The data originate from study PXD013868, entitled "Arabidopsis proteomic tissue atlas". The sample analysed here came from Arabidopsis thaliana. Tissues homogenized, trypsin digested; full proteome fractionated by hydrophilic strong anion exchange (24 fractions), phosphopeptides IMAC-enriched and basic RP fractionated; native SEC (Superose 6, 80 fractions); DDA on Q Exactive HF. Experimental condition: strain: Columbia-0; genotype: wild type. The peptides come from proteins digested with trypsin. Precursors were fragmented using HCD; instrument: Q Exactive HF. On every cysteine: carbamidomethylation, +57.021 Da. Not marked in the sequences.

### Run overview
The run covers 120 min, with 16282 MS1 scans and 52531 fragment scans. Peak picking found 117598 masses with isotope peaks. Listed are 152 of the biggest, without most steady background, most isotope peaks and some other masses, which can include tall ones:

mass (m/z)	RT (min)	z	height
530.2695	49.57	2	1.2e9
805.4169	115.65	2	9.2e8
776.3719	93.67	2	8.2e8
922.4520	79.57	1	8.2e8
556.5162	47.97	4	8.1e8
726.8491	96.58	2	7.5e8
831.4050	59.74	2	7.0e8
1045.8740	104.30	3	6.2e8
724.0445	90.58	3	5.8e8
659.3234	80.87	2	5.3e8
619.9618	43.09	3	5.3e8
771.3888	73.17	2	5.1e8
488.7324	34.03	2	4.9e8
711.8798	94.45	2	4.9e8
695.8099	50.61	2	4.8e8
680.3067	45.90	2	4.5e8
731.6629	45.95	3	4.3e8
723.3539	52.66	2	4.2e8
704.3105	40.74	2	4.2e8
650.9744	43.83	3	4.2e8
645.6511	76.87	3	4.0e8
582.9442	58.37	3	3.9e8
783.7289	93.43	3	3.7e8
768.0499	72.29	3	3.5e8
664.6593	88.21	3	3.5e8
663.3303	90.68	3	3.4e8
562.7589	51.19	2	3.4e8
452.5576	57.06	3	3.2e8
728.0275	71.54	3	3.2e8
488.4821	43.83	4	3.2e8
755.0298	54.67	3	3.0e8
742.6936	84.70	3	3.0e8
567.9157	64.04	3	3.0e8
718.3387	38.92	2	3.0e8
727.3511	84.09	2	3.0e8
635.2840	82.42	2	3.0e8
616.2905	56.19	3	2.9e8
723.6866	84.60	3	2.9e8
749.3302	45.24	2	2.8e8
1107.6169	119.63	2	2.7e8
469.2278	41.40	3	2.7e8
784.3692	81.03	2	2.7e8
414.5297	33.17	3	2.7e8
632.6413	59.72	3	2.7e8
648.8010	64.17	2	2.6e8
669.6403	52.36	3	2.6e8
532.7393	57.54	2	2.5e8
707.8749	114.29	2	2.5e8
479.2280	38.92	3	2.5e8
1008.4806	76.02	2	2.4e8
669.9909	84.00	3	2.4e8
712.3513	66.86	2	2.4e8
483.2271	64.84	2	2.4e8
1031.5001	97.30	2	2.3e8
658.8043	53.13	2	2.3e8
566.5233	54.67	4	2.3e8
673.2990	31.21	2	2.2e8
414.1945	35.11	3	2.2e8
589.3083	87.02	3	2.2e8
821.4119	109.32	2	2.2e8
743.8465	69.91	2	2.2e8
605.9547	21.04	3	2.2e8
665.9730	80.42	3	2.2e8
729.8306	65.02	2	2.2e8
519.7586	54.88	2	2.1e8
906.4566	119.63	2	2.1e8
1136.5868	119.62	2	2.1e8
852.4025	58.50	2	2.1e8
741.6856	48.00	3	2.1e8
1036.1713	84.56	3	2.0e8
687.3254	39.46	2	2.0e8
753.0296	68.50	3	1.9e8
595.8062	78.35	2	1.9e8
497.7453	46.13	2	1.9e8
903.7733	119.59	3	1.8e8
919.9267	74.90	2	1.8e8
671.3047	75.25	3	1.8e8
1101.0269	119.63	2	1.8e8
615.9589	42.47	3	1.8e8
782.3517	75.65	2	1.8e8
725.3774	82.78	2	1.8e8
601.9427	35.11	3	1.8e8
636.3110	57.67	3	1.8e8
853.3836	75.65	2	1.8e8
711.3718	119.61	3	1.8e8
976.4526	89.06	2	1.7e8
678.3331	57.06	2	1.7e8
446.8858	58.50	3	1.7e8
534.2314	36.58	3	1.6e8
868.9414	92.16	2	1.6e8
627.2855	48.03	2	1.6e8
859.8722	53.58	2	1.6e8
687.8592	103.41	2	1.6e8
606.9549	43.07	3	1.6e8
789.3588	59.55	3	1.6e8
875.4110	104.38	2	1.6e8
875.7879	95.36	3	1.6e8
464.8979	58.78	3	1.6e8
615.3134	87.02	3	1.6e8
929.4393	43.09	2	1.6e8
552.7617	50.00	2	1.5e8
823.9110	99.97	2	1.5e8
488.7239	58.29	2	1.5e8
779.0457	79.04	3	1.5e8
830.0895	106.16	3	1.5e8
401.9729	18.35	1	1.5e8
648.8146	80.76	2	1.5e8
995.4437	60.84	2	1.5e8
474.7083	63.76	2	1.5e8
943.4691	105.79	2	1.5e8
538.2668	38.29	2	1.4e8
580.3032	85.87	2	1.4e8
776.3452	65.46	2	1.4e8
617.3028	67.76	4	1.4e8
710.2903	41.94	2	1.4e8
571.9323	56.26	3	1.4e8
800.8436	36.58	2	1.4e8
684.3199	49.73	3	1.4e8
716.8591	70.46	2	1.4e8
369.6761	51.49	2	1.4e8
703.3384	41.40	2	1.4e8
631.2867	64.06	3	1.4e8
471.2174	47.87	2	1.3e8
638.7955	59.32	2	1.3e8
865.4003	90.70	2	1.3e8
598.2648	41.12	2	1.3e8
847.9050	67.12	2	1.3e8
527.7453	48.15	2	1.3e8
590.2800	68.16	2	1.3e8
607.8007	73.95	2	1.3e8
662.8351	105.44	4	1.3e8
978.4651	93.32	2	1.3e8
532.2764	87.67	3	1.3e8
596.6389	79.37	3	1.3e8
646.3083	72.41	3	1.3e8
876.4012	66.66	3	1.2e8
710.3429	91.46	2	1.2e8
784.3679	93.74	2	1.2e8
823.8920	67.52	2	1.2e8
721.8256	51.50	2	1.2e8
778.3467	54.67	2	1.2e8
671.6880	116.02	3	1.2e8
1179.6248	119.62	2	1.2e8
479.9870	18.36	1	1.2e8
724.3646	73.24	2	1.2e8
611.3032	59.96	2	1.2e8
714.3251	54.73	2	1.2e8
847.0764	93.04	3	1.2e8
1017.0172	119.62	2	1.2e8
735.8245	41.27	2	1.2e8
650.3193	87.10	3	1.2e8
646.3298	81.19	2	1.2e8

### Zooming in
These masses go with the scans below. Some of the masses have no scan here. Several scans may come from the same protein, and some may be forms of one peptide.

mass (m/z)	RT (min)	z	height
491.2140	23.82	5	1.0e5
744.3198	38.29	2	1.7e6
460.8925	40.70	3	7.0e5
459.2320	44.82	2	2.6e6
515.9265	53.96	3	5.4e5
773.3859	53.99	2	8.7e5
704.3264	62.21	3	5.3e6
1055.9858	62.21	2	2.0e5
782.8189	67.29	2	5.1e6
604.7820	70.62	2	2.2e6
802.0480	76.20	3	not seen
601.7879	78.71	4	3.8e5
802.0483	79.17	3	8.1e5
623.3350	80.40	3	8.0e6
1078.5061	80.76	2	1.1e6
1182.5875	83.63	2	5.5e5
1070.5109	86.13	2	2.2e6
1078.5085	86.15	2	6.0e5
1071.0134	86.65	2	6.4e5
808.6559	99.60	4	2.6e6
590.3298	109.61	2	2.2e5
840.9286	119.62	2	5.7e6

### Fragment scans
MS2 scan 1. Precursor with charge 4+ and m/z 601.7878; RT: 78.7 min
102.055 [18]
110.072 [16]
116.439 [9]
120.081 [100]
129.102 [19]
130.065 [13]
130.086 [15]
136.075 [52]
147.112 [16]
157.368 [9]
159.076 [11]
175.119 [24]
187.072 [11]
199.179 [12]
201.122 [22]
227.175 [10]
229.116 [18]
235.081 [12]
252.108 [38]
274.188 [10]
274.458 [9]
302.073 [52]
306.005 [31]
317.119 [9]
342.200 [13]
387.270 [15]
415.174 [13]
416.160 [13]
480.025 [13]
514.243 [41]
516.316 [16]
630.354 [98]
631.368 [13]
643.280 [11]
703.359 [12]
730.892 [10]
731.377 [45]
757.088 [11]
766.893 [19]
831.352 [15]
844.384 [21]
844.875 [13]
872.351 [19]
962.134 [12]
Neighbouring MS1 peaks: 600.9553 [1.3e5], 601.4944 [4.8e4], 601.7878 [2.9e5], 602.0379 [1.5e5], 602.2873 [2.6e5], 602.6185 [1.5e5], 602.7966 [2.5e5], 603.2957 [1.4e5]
Suggested sequence: NHYVEGGDAGNREN(+0.98)FINELVR
Est. probability: 55%
Other possibilities: NHYVEGGDAGN(+0.98)RENFINELVR (40%)
Protein: Large ribosomal subunit protein uL30x (RPL7C, P60039) (or a close relative)
Peaks accounted for (top candidate): {"175.119": "y1", "274.188": "y2", "387.270": "y3", "516.316": "y4", "630.354": "y5", "731.377": "y12 2+", "766.893": "y13 2+", "252.108": "b2", "415.174": "b3", "514.243": "b4", "643.280": "b5", "872.351": "b8", "831.352": "b15 2+", "235.081": "b2-NH3", "159.076": "internal EG-CO", "187.072": "internal EG", "201.122": "internal VE-CO", "229.116": "internal VE", "342.200": "internal ELV", "102.055": "E immonium", "110.072": "H immonium", "120.081": "F immonium", "136.075": "Y immonium"}

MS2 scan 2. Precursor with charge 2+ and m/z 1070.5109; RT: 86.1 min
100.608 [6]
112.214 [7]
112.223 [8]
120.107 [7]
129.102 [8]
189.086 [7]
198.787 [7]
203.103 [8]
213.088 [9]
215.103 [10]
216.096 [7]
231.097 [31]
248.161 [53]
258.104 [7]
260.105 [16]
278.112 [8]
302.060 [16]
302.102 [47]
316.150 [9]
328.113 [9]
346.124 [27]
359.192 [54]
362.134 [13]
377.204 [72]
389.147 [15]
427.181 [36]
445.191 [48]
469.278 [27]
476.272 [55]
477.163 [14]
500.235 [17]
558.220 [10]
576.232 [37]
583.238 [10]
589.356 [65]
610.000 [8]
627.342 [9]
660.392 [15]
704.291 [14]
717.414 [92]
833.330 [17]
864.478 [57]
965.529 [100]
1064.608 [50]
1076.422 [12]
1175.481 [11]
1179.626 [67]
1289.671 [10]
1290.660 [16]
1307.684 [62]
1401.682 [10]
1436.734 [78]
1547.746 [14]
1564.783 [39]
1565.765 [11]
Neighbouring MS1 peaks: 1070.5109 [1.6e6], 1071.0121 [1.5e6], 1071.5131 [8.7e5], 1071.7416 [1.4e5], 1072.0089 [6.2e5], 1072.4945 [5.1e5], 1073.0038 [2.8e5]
Suggested sequence: VDTEMQEQDVTFGALVETK
Est. probability: 99%
Protein: AT-rich interactive domain-containing protein 6 (ARID6, C0SUW7)
Peaks accounted for: {"248.161": "y2", "377.204": "y3", "476.272": "y4", "589.356": "y5", "660.392": "y6", "717.414": "y7", "864.478": "y8", "965.529": "y9", "1064.608": "y10", "1179.626": "y11", "1307.684": "y12", "1436.734": "y13", "1564.783": "y14", "215.103": "b2", "316.150": "b3", "445.191": "b4", "576.232": "b5", "704.291": "b6", "833.330": "b7", "1076.422": "b9", "1175.481": "b10", "129.102": "y1-H2O", "359.192": "y3-H2O", "1289.671": "y12-H2O", "1290.660": "y12-NH3", "1547.746": "y14-NH3", "427.181": "b4-H2O", "558.220": "b5-H2O", "203.103": "internal TE-CO", "213.088": "internal TE-H2O", "231.097": "internal TE", "260.105": "internal MQ", "328.113": "internal DTE-H2O", "346.124": "internal DTE", "389.147": "internal EMQ", "477.163": "internal DTEM"}

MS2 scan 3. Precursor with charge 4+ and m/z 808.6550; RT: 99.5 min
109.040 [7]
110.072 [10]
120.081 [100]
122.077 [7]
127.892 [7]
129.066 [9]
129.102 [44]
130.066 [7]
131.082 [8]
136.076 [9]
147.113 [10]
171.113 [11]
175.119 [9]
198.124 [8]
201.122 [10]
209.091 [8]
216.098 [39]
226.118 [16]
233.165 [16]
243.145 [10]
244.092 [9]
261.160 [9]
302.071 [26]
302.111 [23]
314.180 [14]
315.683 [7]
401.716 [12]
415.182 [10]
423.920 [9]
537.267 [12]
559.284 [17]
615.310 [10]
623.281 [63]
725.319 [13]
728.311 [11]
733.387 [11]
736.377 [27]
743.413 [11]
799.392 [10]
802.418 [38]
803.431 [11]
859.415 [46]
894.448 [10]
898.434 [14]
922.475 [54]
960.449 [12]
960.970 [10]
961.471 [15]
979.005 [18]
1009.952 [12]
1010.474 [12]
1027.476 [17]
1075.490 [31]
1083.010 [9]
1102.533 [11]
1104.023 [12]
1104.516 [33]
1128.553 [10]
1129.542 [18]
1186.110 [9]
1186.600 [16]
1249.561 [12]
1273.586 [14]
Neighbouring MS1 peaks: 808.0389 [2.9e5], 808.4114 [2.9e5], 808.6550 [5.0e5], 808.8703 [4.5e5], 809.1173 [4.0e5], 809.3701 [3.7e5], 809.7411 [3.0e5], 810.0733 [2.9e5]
Suggested sequence: NKAEESSILDADIGGYTHLLYHPCLLSGR as its M+2 isotope
Est. probability: 90%
Protein: BEACH domain-containing protein C2 (BCHC2, F4IG73)
Peaks accounted for: {"175.119": "y1", "802.418": "y7", "401.716": "y7 2+", "1102.533": "y9", "733.387": "y12 2+", "922.475": "y16 2+", "615.310": "y16 3+", "979.005": "y17 2+", "1129.542": "y20 2+", "1186.110": "y21 2+", "243.145": "b2", "122.077": "b2 2+", "314.180": "b3", "859.415": "b8", "1273.586": "b12", "226.118": "b2-NH3", "728.311": "b7-H2O", "415.182": "internal LDAD", "110.072": "H immonium", "136.076": "Y immonium"}

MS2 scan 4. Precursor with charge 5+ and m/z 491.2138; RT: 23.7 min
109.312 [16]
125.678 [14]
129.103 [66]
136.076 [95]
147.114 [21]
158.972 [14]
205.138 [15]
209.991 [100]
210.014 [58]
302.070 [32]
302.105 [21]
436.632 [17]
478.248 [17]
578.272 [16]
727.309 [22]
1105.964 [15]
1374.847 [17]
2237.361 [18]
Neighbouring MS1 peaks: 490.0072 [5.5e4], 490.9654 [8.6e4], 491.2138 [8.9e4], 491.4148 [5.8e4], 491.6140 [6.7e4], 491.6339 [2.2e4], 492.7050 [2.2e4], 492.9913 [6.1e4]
Suggested sequence: RNYSGTDHHGAAADYDDQTETK
Est. probability: 60%
Other possibilities: other (40%)
Protein: BEACH domain-containing protein C2 (BCHC2, F4IG73), if the peptide is right
Peaks accounted for: {"147.114": "y1", "478.248": "y4", "578.272": "b5", "727.309": "b14 2+", "129.103": "y1-H2O", "136.076": "Y immonium"}

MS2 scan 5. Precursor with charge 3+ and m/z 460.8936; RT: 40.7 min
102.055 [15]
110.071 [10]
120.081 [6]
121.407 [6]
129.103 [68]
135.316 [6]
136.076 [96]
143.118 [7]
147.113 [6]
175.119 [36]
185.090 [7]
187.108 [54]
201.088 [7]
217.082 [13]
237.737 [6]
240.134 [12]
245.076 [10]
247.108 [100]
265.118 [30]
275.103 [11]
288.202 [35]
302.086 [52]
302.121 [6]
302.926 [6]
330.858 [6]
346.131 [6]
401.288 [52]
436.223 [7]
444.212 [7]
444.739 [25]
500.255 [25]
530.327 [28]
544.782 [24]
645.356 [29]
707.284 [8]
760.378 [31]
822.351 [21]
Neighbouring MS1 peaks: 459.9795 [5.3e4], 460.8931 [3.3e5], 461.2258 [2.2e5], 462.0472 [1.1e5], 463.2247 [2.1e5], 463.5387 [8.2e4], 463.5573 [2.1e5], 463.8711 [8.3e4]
Suggested sequence: EYAEKDN(+0.98)ELIR
Est. probability: 99%
Protein: Large ribosomal subunit protein uL30x (RPL7C, P60039)
Peaks accounted for: {"175.119": "y1", "288.202": "y2", "401.288": "y3", "530.327": "y4", "645.356": "y5", "760.378": "y6", "444.739": "y7 2+", "544.782": "y9 2+", "436.223": "y7-NH3 2+", "500.255": "y8-H2O 2+", "275.103": "b2-H2O", "102.055": "a1", "265.118": "a2", "201.088": "internal AE", "217.082": "internal N(+0.98)E-CO", "245.076": "internal N(+0.98)E", "136.076": "Y immonium"}

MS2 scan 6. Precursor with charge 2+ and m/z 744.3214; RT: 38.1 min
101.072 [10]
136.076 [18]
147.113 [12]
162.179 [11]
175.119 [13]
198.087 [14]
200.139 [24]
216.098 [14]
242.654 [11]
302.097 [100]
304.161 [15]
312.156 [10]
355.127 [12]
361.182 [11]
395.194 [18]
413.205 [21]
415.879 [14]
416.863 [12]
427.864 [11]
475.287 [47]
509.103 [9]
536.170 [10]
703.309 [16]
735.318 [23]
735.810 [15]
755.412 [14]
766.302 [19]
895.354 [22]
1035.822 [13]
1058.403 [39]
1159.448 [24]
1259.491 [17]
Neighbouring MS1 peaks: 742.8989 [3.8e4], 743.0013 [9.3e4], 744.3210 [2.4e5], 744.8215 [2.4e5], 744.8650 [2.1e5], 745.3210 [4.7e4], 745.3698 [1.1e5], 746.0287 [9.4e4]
Suggested sequence: QSLTYEEM(+15.99)EGER
Est. probability: 99%
Protein: Splicing factor SF3a60 homolog (ATO, Q9FG01)
Peaks accounted for: {"175.119": "y1", "304.161": "y2", "361.182": "y3", "766.302": "y6", "895.354": "y7", "1058.403": "y8", "1159.448": "y9", "216.098": "b2", "198.087": "b2-H2O", "312.156": "b3-NH3", "413.205": "b4-NH3", "101.072": "a1", "735.318": "precursor-H2O 2+", "735.810": "precursor-NH3 2+", "136.076": "Y immonium"}

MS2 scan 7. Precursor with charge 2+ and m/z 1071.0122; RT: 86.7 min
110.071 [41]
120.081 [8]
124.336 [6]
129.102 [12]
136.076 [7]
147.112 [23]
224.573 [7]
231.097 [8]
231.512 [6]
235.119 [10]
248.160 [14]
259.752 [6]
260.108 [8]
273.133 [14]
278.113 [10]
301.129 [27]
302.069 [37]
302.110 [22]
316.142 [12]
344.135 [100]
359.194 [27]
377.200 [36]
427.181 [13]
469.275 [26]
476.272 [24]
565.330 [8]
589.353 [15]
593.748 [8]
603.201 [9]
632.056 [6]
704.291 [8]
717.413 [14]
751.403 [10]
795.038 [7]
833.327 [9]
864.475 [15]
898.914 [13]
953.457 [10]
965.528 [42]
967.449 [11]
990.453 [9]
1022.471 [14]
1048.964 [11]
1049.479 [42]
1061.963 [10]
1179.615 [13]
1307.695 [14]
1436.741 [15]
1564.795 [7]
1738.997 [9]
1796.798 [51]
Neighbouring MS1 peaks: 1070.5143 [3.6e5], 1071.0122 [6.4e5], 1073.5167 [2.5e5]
Suggested sequence: VDTEMQEQDVTFGALVETK as its M+1 isotope
Est. probability: 99%
Protein: AT-rich interactive domain-containing protein 6 (ARID6, C0SUW7)
Peaks accounted for: {"147.112": "y1", "248.160": "y2", "377.200": "y3", "476.272": "y4", "589.353": "y5", "717.413": "y7", "864.475": "y8", "965.528": "y9", "1179.615": "y11", "1307.695": "y12", "1436.741": "y13", "1564.795": "y14", "704.291": "b6", "833.327": "b7", "129.102": "y1-H2O", "359.194": "y3-H2O", "427.181": "b4-H2O", "120.081": "F immonium"}

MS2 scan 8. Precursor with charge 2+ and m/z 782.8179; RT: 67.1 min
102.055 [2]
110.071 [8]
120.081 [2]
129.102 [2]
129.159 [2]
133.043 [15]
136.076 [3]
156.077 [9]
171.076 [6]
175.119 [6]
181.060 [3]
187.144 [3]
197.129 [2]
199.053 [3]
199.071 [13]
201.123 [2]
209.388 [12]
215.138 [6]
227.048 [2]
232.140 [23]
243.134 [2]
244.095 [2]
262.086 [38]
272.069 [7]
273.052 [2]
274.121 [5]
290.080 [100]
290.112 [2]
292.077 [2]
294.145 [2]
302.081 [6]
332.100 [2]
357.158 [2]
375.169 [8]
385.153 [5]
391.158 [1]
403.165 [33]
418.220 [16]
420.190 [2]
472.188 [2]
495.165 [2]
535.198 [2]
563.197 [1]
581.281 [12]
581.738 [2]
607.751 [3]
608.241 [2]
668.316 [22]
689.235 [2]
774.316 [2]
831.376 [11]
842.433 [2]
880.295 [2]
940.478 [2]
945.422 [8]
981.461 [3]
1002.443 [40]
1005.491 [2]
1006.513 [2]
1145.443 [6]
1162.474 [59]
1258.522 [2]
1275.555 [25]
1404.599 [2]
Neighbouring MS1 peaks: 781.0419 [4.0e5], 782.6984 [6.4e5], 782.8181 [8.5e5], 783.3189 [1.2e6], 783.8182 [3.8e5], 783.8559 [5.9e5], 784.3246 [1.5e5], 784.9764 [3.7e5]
Suggested sequence: CEICGNYSYWGR
Est. probability: 99%
Protein: Splicing factor SF3a60 homolog (ATO, Q9FG01)
Peaks accounted for: {"175.119": "y1", "232.140": "y2", "418.220": "y3", "581.281": "y4", "668.316": "y5", "831.376": "y6", "945.422": "y7", "1002.443": "y8", "1162.474": "y9", "581.738": "y9 2+", "1275.555": "y10", "1404.599": "y11", "290.080": "b2", "403.165": "b3", "563.197": "b4", "1145.443": "y9-NH3", "1258.522": "y10-NH3", "272.069": "b2-H2O", "385.153": "b3-H2O", "880.295": "b7-NH3", "133.043": "a1", "262.086": "a2", "375.169": "a3", "535.198": "a4", "215.138": "internal EI-CO", "243.134": "internal EI", "274.121": "internal IC", "332.100": "internal CGN", "495.165": "internal CGNY", "102.055": "E immonium", "136.076": "Y immonium"}

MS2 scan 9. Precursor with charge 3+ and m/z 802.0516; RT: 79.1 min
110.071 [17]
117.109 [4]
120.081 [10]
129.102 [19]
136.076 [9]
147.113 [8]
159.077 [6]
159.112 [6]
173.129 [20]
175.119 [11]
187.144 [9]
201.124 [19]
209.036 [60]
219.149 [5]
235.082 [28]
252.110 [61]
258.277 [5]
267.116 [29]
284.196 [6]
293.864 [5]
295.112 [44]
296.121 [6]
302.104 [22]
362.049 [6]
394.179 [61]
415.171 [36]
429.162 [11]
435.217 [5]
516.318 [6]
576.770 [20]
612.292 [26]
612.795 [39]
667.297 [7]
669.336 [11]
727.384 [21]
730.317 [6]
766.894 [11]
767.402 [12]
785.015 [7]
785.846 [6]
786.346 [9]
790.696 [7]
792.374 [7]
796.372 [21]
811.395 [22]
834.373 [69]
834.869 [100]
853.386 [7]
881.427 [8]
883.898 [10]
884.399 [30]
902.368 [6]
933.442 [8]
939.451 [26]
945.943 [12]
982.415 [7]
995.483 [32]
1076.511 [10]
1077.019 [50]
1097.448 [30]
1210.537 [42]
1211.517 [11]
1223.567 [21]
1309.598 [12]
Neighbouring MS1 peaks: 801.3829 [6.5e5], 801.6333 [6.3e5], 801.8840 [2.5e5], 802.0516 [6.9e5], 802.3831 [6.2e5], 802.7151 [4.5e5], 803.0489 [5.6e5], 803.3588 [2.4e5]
Suggested sequence: NHYVEGGDAGNRENFIN(+0.98)ELVR
Est. probability: 45%
Other possibilities: NHYVEGGDAGN(+0.98)RENFINELVR (25%); NHYVEGGDAGNREN(+0.98)FINELVR (20%); other (10%)
Protein: Large ribosomal subunit protein uL30x (RPL7C, P60039) (or a close relative)
Peaks accounted for (top candidate): {"175.119": "y1", "516.318": "y4", "766.894": "y13 2+", "881.427": "y16 2+", "945.943": "y17 2+", "995.483": "y18 2+", "1077.019": "y19 2+", "252.110": "b2", "415.171": "b3", "235.082": "b2-NH3", "982.415": "b10-H2O", "796.372": "precursor-NH3 3+", "110.071": "H immonium", "120.081": "F immonium", "136.076": "Y immonium", "767.402": "y13 2+ isotope"}

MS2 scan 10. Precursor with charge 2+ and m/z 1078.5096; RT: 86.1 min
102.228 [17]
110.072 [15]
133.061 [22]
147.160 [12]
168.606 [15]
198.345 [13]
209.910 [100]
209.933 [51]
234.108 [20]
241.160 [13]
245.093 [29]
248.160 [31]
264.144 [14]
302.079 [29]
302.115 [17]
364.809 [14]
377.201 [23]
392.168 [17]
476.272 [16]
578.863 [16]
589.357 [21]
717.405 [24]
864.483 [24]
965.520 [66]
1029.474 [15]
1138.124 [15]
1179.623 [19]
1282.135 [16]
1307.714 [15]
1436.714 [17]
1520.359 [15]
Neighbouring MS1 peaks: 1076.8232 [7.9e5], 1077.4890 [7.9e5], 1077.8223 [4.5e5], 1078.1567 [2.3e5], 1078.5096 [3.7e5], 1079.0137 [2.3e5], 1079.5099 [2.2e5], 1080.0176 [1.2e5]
Relative to scan 2, the neutral mass is about 16.00 Da heavier. Recurring here: that scan's y3, y4, y5, y7, y8, y9, y11 and y13.
Suggested sequence: VDTEM(+15.99)QEQDVTFGALVETK
Est. probability: 99%
Protein: AT-rich interactive domain-containing protein 6 (ARID6, C0SUW7)
Peaks accounted for: {"248.160": "y2", "377.201": "y3", "476.272": "y4", "589.357": "y5", "717.405": "y7", "864.483": "y8", "965.520": "y9", "1179.623": "y11", "1436.714": "y13"}

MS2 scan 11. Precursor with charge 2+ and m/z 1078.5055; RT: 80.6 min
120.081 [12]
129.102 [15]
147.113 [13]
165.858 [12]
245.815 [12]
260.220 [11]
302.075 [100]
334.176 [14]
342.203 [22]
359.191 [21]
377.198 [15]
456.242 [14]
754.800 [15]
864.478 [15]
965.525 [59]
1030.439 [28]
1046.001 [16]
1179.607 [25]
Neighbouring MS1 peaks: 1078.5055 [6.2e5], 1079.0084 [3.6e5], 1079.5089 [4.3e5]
Same precursor as scan 10, but 5 min earlier. Shared peaks include that scan's y3, y8, y9 and y11.
Suggested sequence: VDTEM(+15.99)QEQDVTFGALVETK
Est. probability: 90%
Protein: AT-rich interactive domain-containing protein 6 (ARID6, C0SUW7)
Peaks accounted for: {"147.113": "y1", "377.198": "y3", "864.478": "y8", "965.525": "y9", "1179.607": "y11", "129.102": "y1-H2O", "359.191": "y3-H2O", "342.203": "internal LVE", "120.081": "F immonium"}

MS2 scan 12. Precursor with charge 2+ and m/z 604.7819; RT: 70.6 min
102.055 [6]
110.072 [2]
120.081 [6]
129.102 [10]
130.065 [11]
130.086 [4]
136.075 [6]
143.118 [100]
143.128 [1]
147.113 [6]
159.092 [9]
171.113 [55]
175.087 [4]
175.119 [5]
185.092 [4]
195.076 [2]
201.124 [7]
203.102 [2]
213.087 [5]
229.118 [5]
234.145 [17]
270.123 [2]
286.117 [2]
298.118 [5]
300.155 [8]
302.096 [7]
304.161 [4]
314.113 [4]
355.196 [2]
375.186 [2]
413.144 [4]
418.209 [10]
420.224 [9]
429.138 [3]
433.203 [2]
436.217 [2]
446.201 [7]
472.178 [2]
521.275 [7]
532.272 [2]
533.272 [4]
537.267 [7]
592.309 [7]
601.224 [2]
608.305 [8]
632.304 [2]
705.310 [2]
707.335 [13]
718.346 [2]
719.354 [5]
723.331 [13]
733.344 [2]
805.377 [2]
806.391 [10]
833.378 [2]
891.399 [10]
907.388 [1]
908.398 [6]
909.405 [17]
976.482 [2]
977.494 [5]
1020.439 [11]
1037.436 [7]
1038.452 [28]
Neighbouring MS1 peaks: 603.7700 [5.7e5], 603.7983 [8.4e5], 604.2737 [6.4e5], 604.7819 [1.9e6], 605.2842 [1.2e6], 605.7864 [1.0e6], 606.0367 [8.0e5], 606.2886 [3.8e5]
Suggested sequence: none found

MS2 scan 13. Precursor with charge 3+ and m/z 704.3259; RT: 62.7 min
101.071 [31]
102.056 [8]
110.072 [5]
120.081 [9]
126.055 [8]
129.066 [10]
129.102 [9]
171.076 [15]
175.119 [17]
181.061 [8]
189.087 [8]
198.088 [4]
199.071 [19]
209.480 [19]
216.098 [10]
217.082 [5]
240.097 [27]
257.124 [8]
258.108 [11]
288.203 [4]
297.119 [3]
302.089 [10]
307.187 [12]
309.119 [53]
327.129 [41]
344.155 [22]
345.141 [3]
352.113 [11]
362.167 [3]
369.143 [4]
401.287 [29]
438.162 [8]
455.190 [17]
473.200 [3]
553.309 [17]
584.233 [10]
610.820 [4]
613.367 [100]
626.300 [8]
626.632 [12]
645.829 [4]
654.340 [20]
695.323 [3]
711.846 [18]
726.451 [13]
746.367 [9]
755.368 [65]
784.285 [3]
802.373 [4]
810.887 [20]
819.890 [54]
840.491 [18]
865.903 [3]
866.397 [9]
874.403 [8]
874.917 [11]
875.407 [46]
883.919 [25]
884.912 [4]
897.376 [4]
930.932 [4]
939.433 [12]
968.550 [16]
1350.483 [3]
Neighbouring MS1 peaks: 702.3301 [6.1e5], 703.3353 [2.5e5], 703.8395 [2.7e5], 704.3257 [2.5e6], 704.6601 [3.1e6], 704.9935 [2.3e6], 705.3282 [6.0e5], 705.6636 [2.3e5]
Suggested sequence: ESQQESDSN(+0.98)HQNLPDLIR
Est. probability: 99%
Protein: Eukaryotic translation initiation factor 4B2 (EIF4B2, Q9SAD7)
Peaks accounted for: {"175.119": "y1", "288.203": "y2", "401.287": "y3", "613.367": "y5", "307.187": "y5 2+", "726.451": "y6", "840.491": "y7", "968.550": "y8", "553.309": "y9 2+", "610.820": "y10 2+", "654.340": "y11 2+", "711.846": "y12 2+", "755.368": "y13 2+", "819.890": "y14 2+", "883.919": "y15 2+", "217.082": "b2", "345.141": "b3", "473.200": "b4", "645.829": "y11-NH3 2+", "746.367": "y13-H2O 2+", "810.887": "y14-H2O 2+", "874.917": "y15-H2O 2+", "875.407": "y15-NH3 2+", "939.433": "y16-NH3 2+", "199.071": "b2-H2O", "327.129": "b3-H2O", "455.190": "b4-H2O", "584.233": "b5-H2O", "102.056": "a1", "189.087": "a2", "198.088": "internal SQ-H2O", "216.098": "internal SQ", "240.097": "internal QE-H2O", "257.124": "internal QQ", "258.108": "internal QE", "344.155": "internal SQQ", "101.071": "Q immonium", "110.072": "H immonium"}

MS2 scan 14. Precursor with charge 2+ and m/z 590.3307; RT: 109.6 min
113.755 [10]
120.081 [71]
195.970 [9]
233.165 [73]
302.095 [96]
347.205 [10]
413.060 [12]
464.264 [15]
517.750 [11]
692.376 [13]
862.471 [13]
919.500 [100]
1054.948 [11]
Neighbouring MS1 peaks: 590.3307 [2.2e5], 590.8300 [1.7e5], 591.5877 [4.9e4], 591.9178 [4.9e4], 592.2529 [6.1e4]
Suggested sequence: LFGGLLDFAAR
Est. probability: 90%
Protein: BEACH domain-containing protein C2 (BCHC2, F4IG73)
Peaks accounted for: {"464.264": "y4", "692.376": "y6", "862.471": "y8", "919.500": "y9", "233.165": "a2", "120.081": "F immonium"}

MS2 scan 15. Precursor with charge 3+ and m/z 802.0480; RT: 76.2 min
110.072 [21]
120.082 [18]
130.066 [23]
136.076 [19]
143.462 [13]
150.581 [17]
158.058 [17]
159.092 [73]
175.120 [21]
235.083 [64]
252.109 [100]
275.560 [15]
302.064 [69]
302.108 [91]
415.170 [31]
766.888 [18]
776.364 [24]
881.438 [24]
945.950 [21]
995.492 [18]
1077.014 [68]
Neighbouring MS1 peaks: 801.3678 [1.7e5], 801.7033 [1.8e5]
Suggested sequence: NHYVEGGDAGNRENFIN(+0.98)ELVR
Est. probability: 30%
Other possibilities: NHYVEGGDAGN(+0.98)RENFINELVR (30%); NHYVEGGDAGNREN(+0.98)FINELVR (20%); other (20%)
Protein: Large ribosomal subunit protein uL30x (RPL7C, P60039) (or a close relative)
Peaks accounted for (top candidate): {"175.120": "y1", "766.888": "y13 2+", "881.438": "y16 2+", "945.950": "y17 2+", "995.492": "y18 2+", "1077.014": "y19 2+", "252.109": "b2", "415.170": "b3", "235.083": "b2-NH3", "110.072": "H immonium", "120.082": "F immonium", "136.076": "Y immonium"}

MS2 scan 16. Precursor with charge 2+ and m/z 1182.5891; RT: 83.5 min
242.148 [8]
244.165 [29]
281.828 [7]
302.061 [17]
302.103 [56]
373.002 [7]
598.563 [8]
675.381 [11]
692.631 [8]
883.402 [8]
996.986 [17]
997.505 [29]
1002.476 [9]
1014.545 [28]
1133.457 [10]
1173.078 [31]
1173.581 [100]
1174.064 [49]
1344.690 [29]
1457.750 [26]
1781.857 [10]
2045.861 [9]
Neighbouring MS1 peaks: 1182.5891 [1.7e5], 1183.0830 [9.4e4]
Suggested sequence: QLEPDWHIDTNPEISTQLAR as its M+1 isotope
Est. probability: 90%
Protein: Peroxisome biogenesis protein 22 (PEX22, Q9LSX7)
Peaks accounted for: {"675.381": "y6", "1014.545": "y9", "1344.690": "y12", "1457.750": "y13", "996.986": "y17 2+", "242.148": "b2", "997.505": "y9-NH3", "1002.476": "b8-NH3", "1173.078": "precursor-H2O 2+", "1173.581": "precursor-NH3 2+"}

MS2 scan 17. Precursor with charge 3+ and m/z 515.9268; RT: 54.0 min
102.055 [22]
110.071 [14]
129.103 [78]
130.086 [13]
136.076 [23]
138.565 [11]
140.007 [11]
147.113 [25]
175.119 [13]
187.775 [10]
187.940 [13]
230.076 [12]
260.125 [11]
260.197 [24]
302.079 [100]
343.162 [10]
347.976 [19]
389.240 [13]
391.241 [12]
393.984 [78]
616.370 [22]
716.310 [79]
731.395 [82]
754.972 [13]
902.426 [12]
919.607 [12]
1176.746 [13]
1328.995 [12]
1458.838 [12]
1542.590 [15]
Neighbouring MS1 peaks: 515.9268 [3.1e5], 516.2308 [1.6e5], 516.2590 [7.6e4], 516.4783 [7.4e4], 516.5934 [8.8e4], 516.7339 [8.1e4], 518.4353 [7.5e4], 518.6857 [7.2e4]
Suggested sequence: VKEDDEVDNLEIK
Est. probability: 99%
Protein: Zinc knuckle (CCHC-type) family protein (At5g20220, A0A1P8BB42)
Peaks accounted for: {"147.113": "y1", "260.197": "y2", "389.240": "y3", "616.370": "y5", "731.395": "y6", "716.310": "b6", "129.103": "y1-H2O", "130.086": "y1-NH3", "343.162": "internal DNL", "102.055": "E immonium"}

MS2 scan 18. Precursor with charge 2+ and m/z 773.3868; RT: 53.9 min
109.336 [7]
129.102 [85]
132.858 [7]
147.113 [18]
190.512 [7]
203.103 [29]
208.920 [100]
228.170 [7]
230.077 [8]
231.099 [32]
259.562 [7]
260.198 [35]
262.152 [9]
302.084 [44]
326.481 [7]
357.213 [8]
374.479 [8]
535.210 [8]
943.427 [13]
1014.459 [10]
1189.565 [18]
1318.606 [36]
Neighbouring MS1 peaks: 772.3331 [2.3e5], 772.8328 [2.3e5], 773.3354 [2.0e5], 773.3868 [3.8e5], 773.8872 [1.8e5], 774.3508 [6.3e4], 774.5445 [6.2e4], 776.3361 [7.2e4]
Suggested sequence: VKEDDEVDNLEIK
Est. probability: 90%
Protein: Zinc knuckle (CCHC-type) family protein (At5g20220, A0A1P8BB42)
Peaks accounted for: {"147.113": "y1", "260.198": "y2", "1189.565": "y10", "1318.606": "y11", "228.170": "b2", "357.213": "b3", "129.102": "y1-H2O"}

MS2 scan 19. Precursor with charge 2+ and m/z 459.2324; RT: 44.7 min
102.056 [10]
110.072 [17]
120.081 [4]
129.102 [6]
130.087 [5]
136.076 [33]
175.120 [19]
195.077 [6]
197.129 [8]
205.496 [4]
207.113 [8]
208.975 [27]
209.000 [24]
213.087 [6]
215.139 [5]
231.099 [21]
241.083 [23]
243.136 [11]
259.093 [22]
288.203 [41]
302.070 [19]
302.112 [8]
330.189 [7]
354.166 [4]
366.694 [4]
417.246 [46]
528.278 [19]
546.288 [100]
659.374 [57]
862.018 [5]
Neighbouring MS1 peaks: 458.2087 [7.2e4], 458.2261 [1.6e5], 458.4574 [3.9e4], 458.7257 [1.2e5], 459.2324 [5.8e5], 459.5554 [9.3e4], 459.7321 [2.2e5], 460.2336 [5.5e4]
Suggested sequence: EEIEELR
Est. probability: 45%
Other possibilities: EELEELR (45%)
Protein: Eukaryotic translation initiation factor 4B2 (EIF4B2, Q9SAD7) (or a close relative)
Peaks accounted for (top candidate): {"175.120": "y1", "288.203": "y2", "417.246": "y3", "546.288": "y4", "659.374": "y5", "330.189": "y5 2+", "259.093": "b2", "528.278": "y4-H2O", "241.083": "b2-H2O", "354.166": "b3-H2O", "102.056": "a1", "231.099": "a2", "215.139": "internal EI-CO", "243.136": "internal EI"}

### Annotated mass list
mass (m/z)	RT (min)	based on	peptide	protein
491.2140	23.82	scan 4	RNYSGTDHHGAAADYDDQTETK (uncertain)	BCHC2, if the peptide is right
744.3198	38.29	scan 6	QSLTYEEM(+15.99)EGER	ATO
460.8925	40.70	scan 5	EYAEKDN(+0.98)ELIR	RPL7C
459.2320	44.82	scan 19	EEIEELR (I or L uncertain)	EIF4B2 (or a close relative)
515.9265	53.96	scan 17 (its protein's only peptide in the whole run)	VKEDDEVDNLEIK	Zinc knuckle (CCHC-type) family protein (A0A1P8BB42) (rests on one peptide)
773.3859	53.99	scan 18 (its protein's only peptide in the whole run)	VKEDDEVDNLEIK	Zinc knuckle (CCHC-type) family protein (A0A1P8BB42) (rests on one peptide)
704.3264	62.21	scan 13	ESQQESDSN(+0.98)HQNLPDLIR	EIF4B2
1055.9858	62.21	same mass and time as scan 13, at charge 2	ESQQESDSN(+0.98)HQNLPDLIR	EIF4B2
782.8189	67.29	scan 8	CEICGNYSYWGR	ATO
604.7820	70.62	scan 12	not assigned	-
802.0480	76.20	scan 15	NHYVEGGDAGNRENFIN(+0.98)ELVR (site uncertain)	RPL7C (or a close relative)
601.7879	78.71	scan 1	NHYVEGGDAGNREN(+0.98)FINELVR (site uncertain)	RPL7C (or a close relative)
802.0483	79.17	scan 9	NHYVEGGDAGNRENFIN(+0.98)ELVR (site uncertain)	RPL7C (or a close relative)
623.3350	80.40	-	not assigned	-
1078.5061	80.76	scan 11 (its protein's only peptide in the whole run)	VDTEM(+15.99)QEQDVTFGALVETK	ARID6 (rests on one peptide)
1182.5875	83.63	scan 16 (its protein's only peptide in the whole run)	QLEPDWHIDTNPEISTQLAR as its M+1 isotope	PEX22 (rests on one peptide)
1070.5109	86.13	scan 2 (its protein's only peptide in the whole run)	VDTEMQEQDVTFGALVETK	ARID6 (rests on one peptide)
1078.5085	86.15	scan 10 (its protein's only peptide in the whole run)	VDTEM(+15.99)QEQDVTFGALVETK	ARID6 (rests on one peptide)
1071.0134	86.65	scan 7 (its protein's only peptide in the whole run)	VDTEMQEQDVTFGALVETK as its M+1 isotope	ARID6 (rests on one peptide)
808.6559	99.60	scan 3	NKAEESSILDADIGGYTHLLYHPCLLSGR as its M+2 isotope	BCHC2
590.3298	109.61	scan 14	LFGGLLDFAAR	BCHC2
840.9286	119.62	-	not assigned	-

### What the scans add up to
- Scans 1, 5, 9 and 15: 2 peptides of Large ribosomal subunit protein uL30x (RPL7C, P60039). These scans cover residues 54-64 and 219-239 of its 242 residues. 1 of the peptides could also come from a close relative.
- Scans 3 and 14: 2 peptides of BEACH domain-containing protein C2 (BCHC2, F4IG73). These scans cover residues 612-640 and 1376-1386 of its 3001 residues. Scan 4 may belong here too.
- Scans 6 and 8: 2 peptides of Splicing factor SF3a60 homolog (ATO, Q9FG01). These scans cover residues 351-362 and 411-422 of its 504 residues.
- Scans 13 and 19: 2 peptides of Eukaryotic translation initiation factor 4B2 (EIF4B2, Q9SAD7). These scans cover residues 408-414 and 429-446 of its 549 residues. 1 of the peptides could also come from a close relative.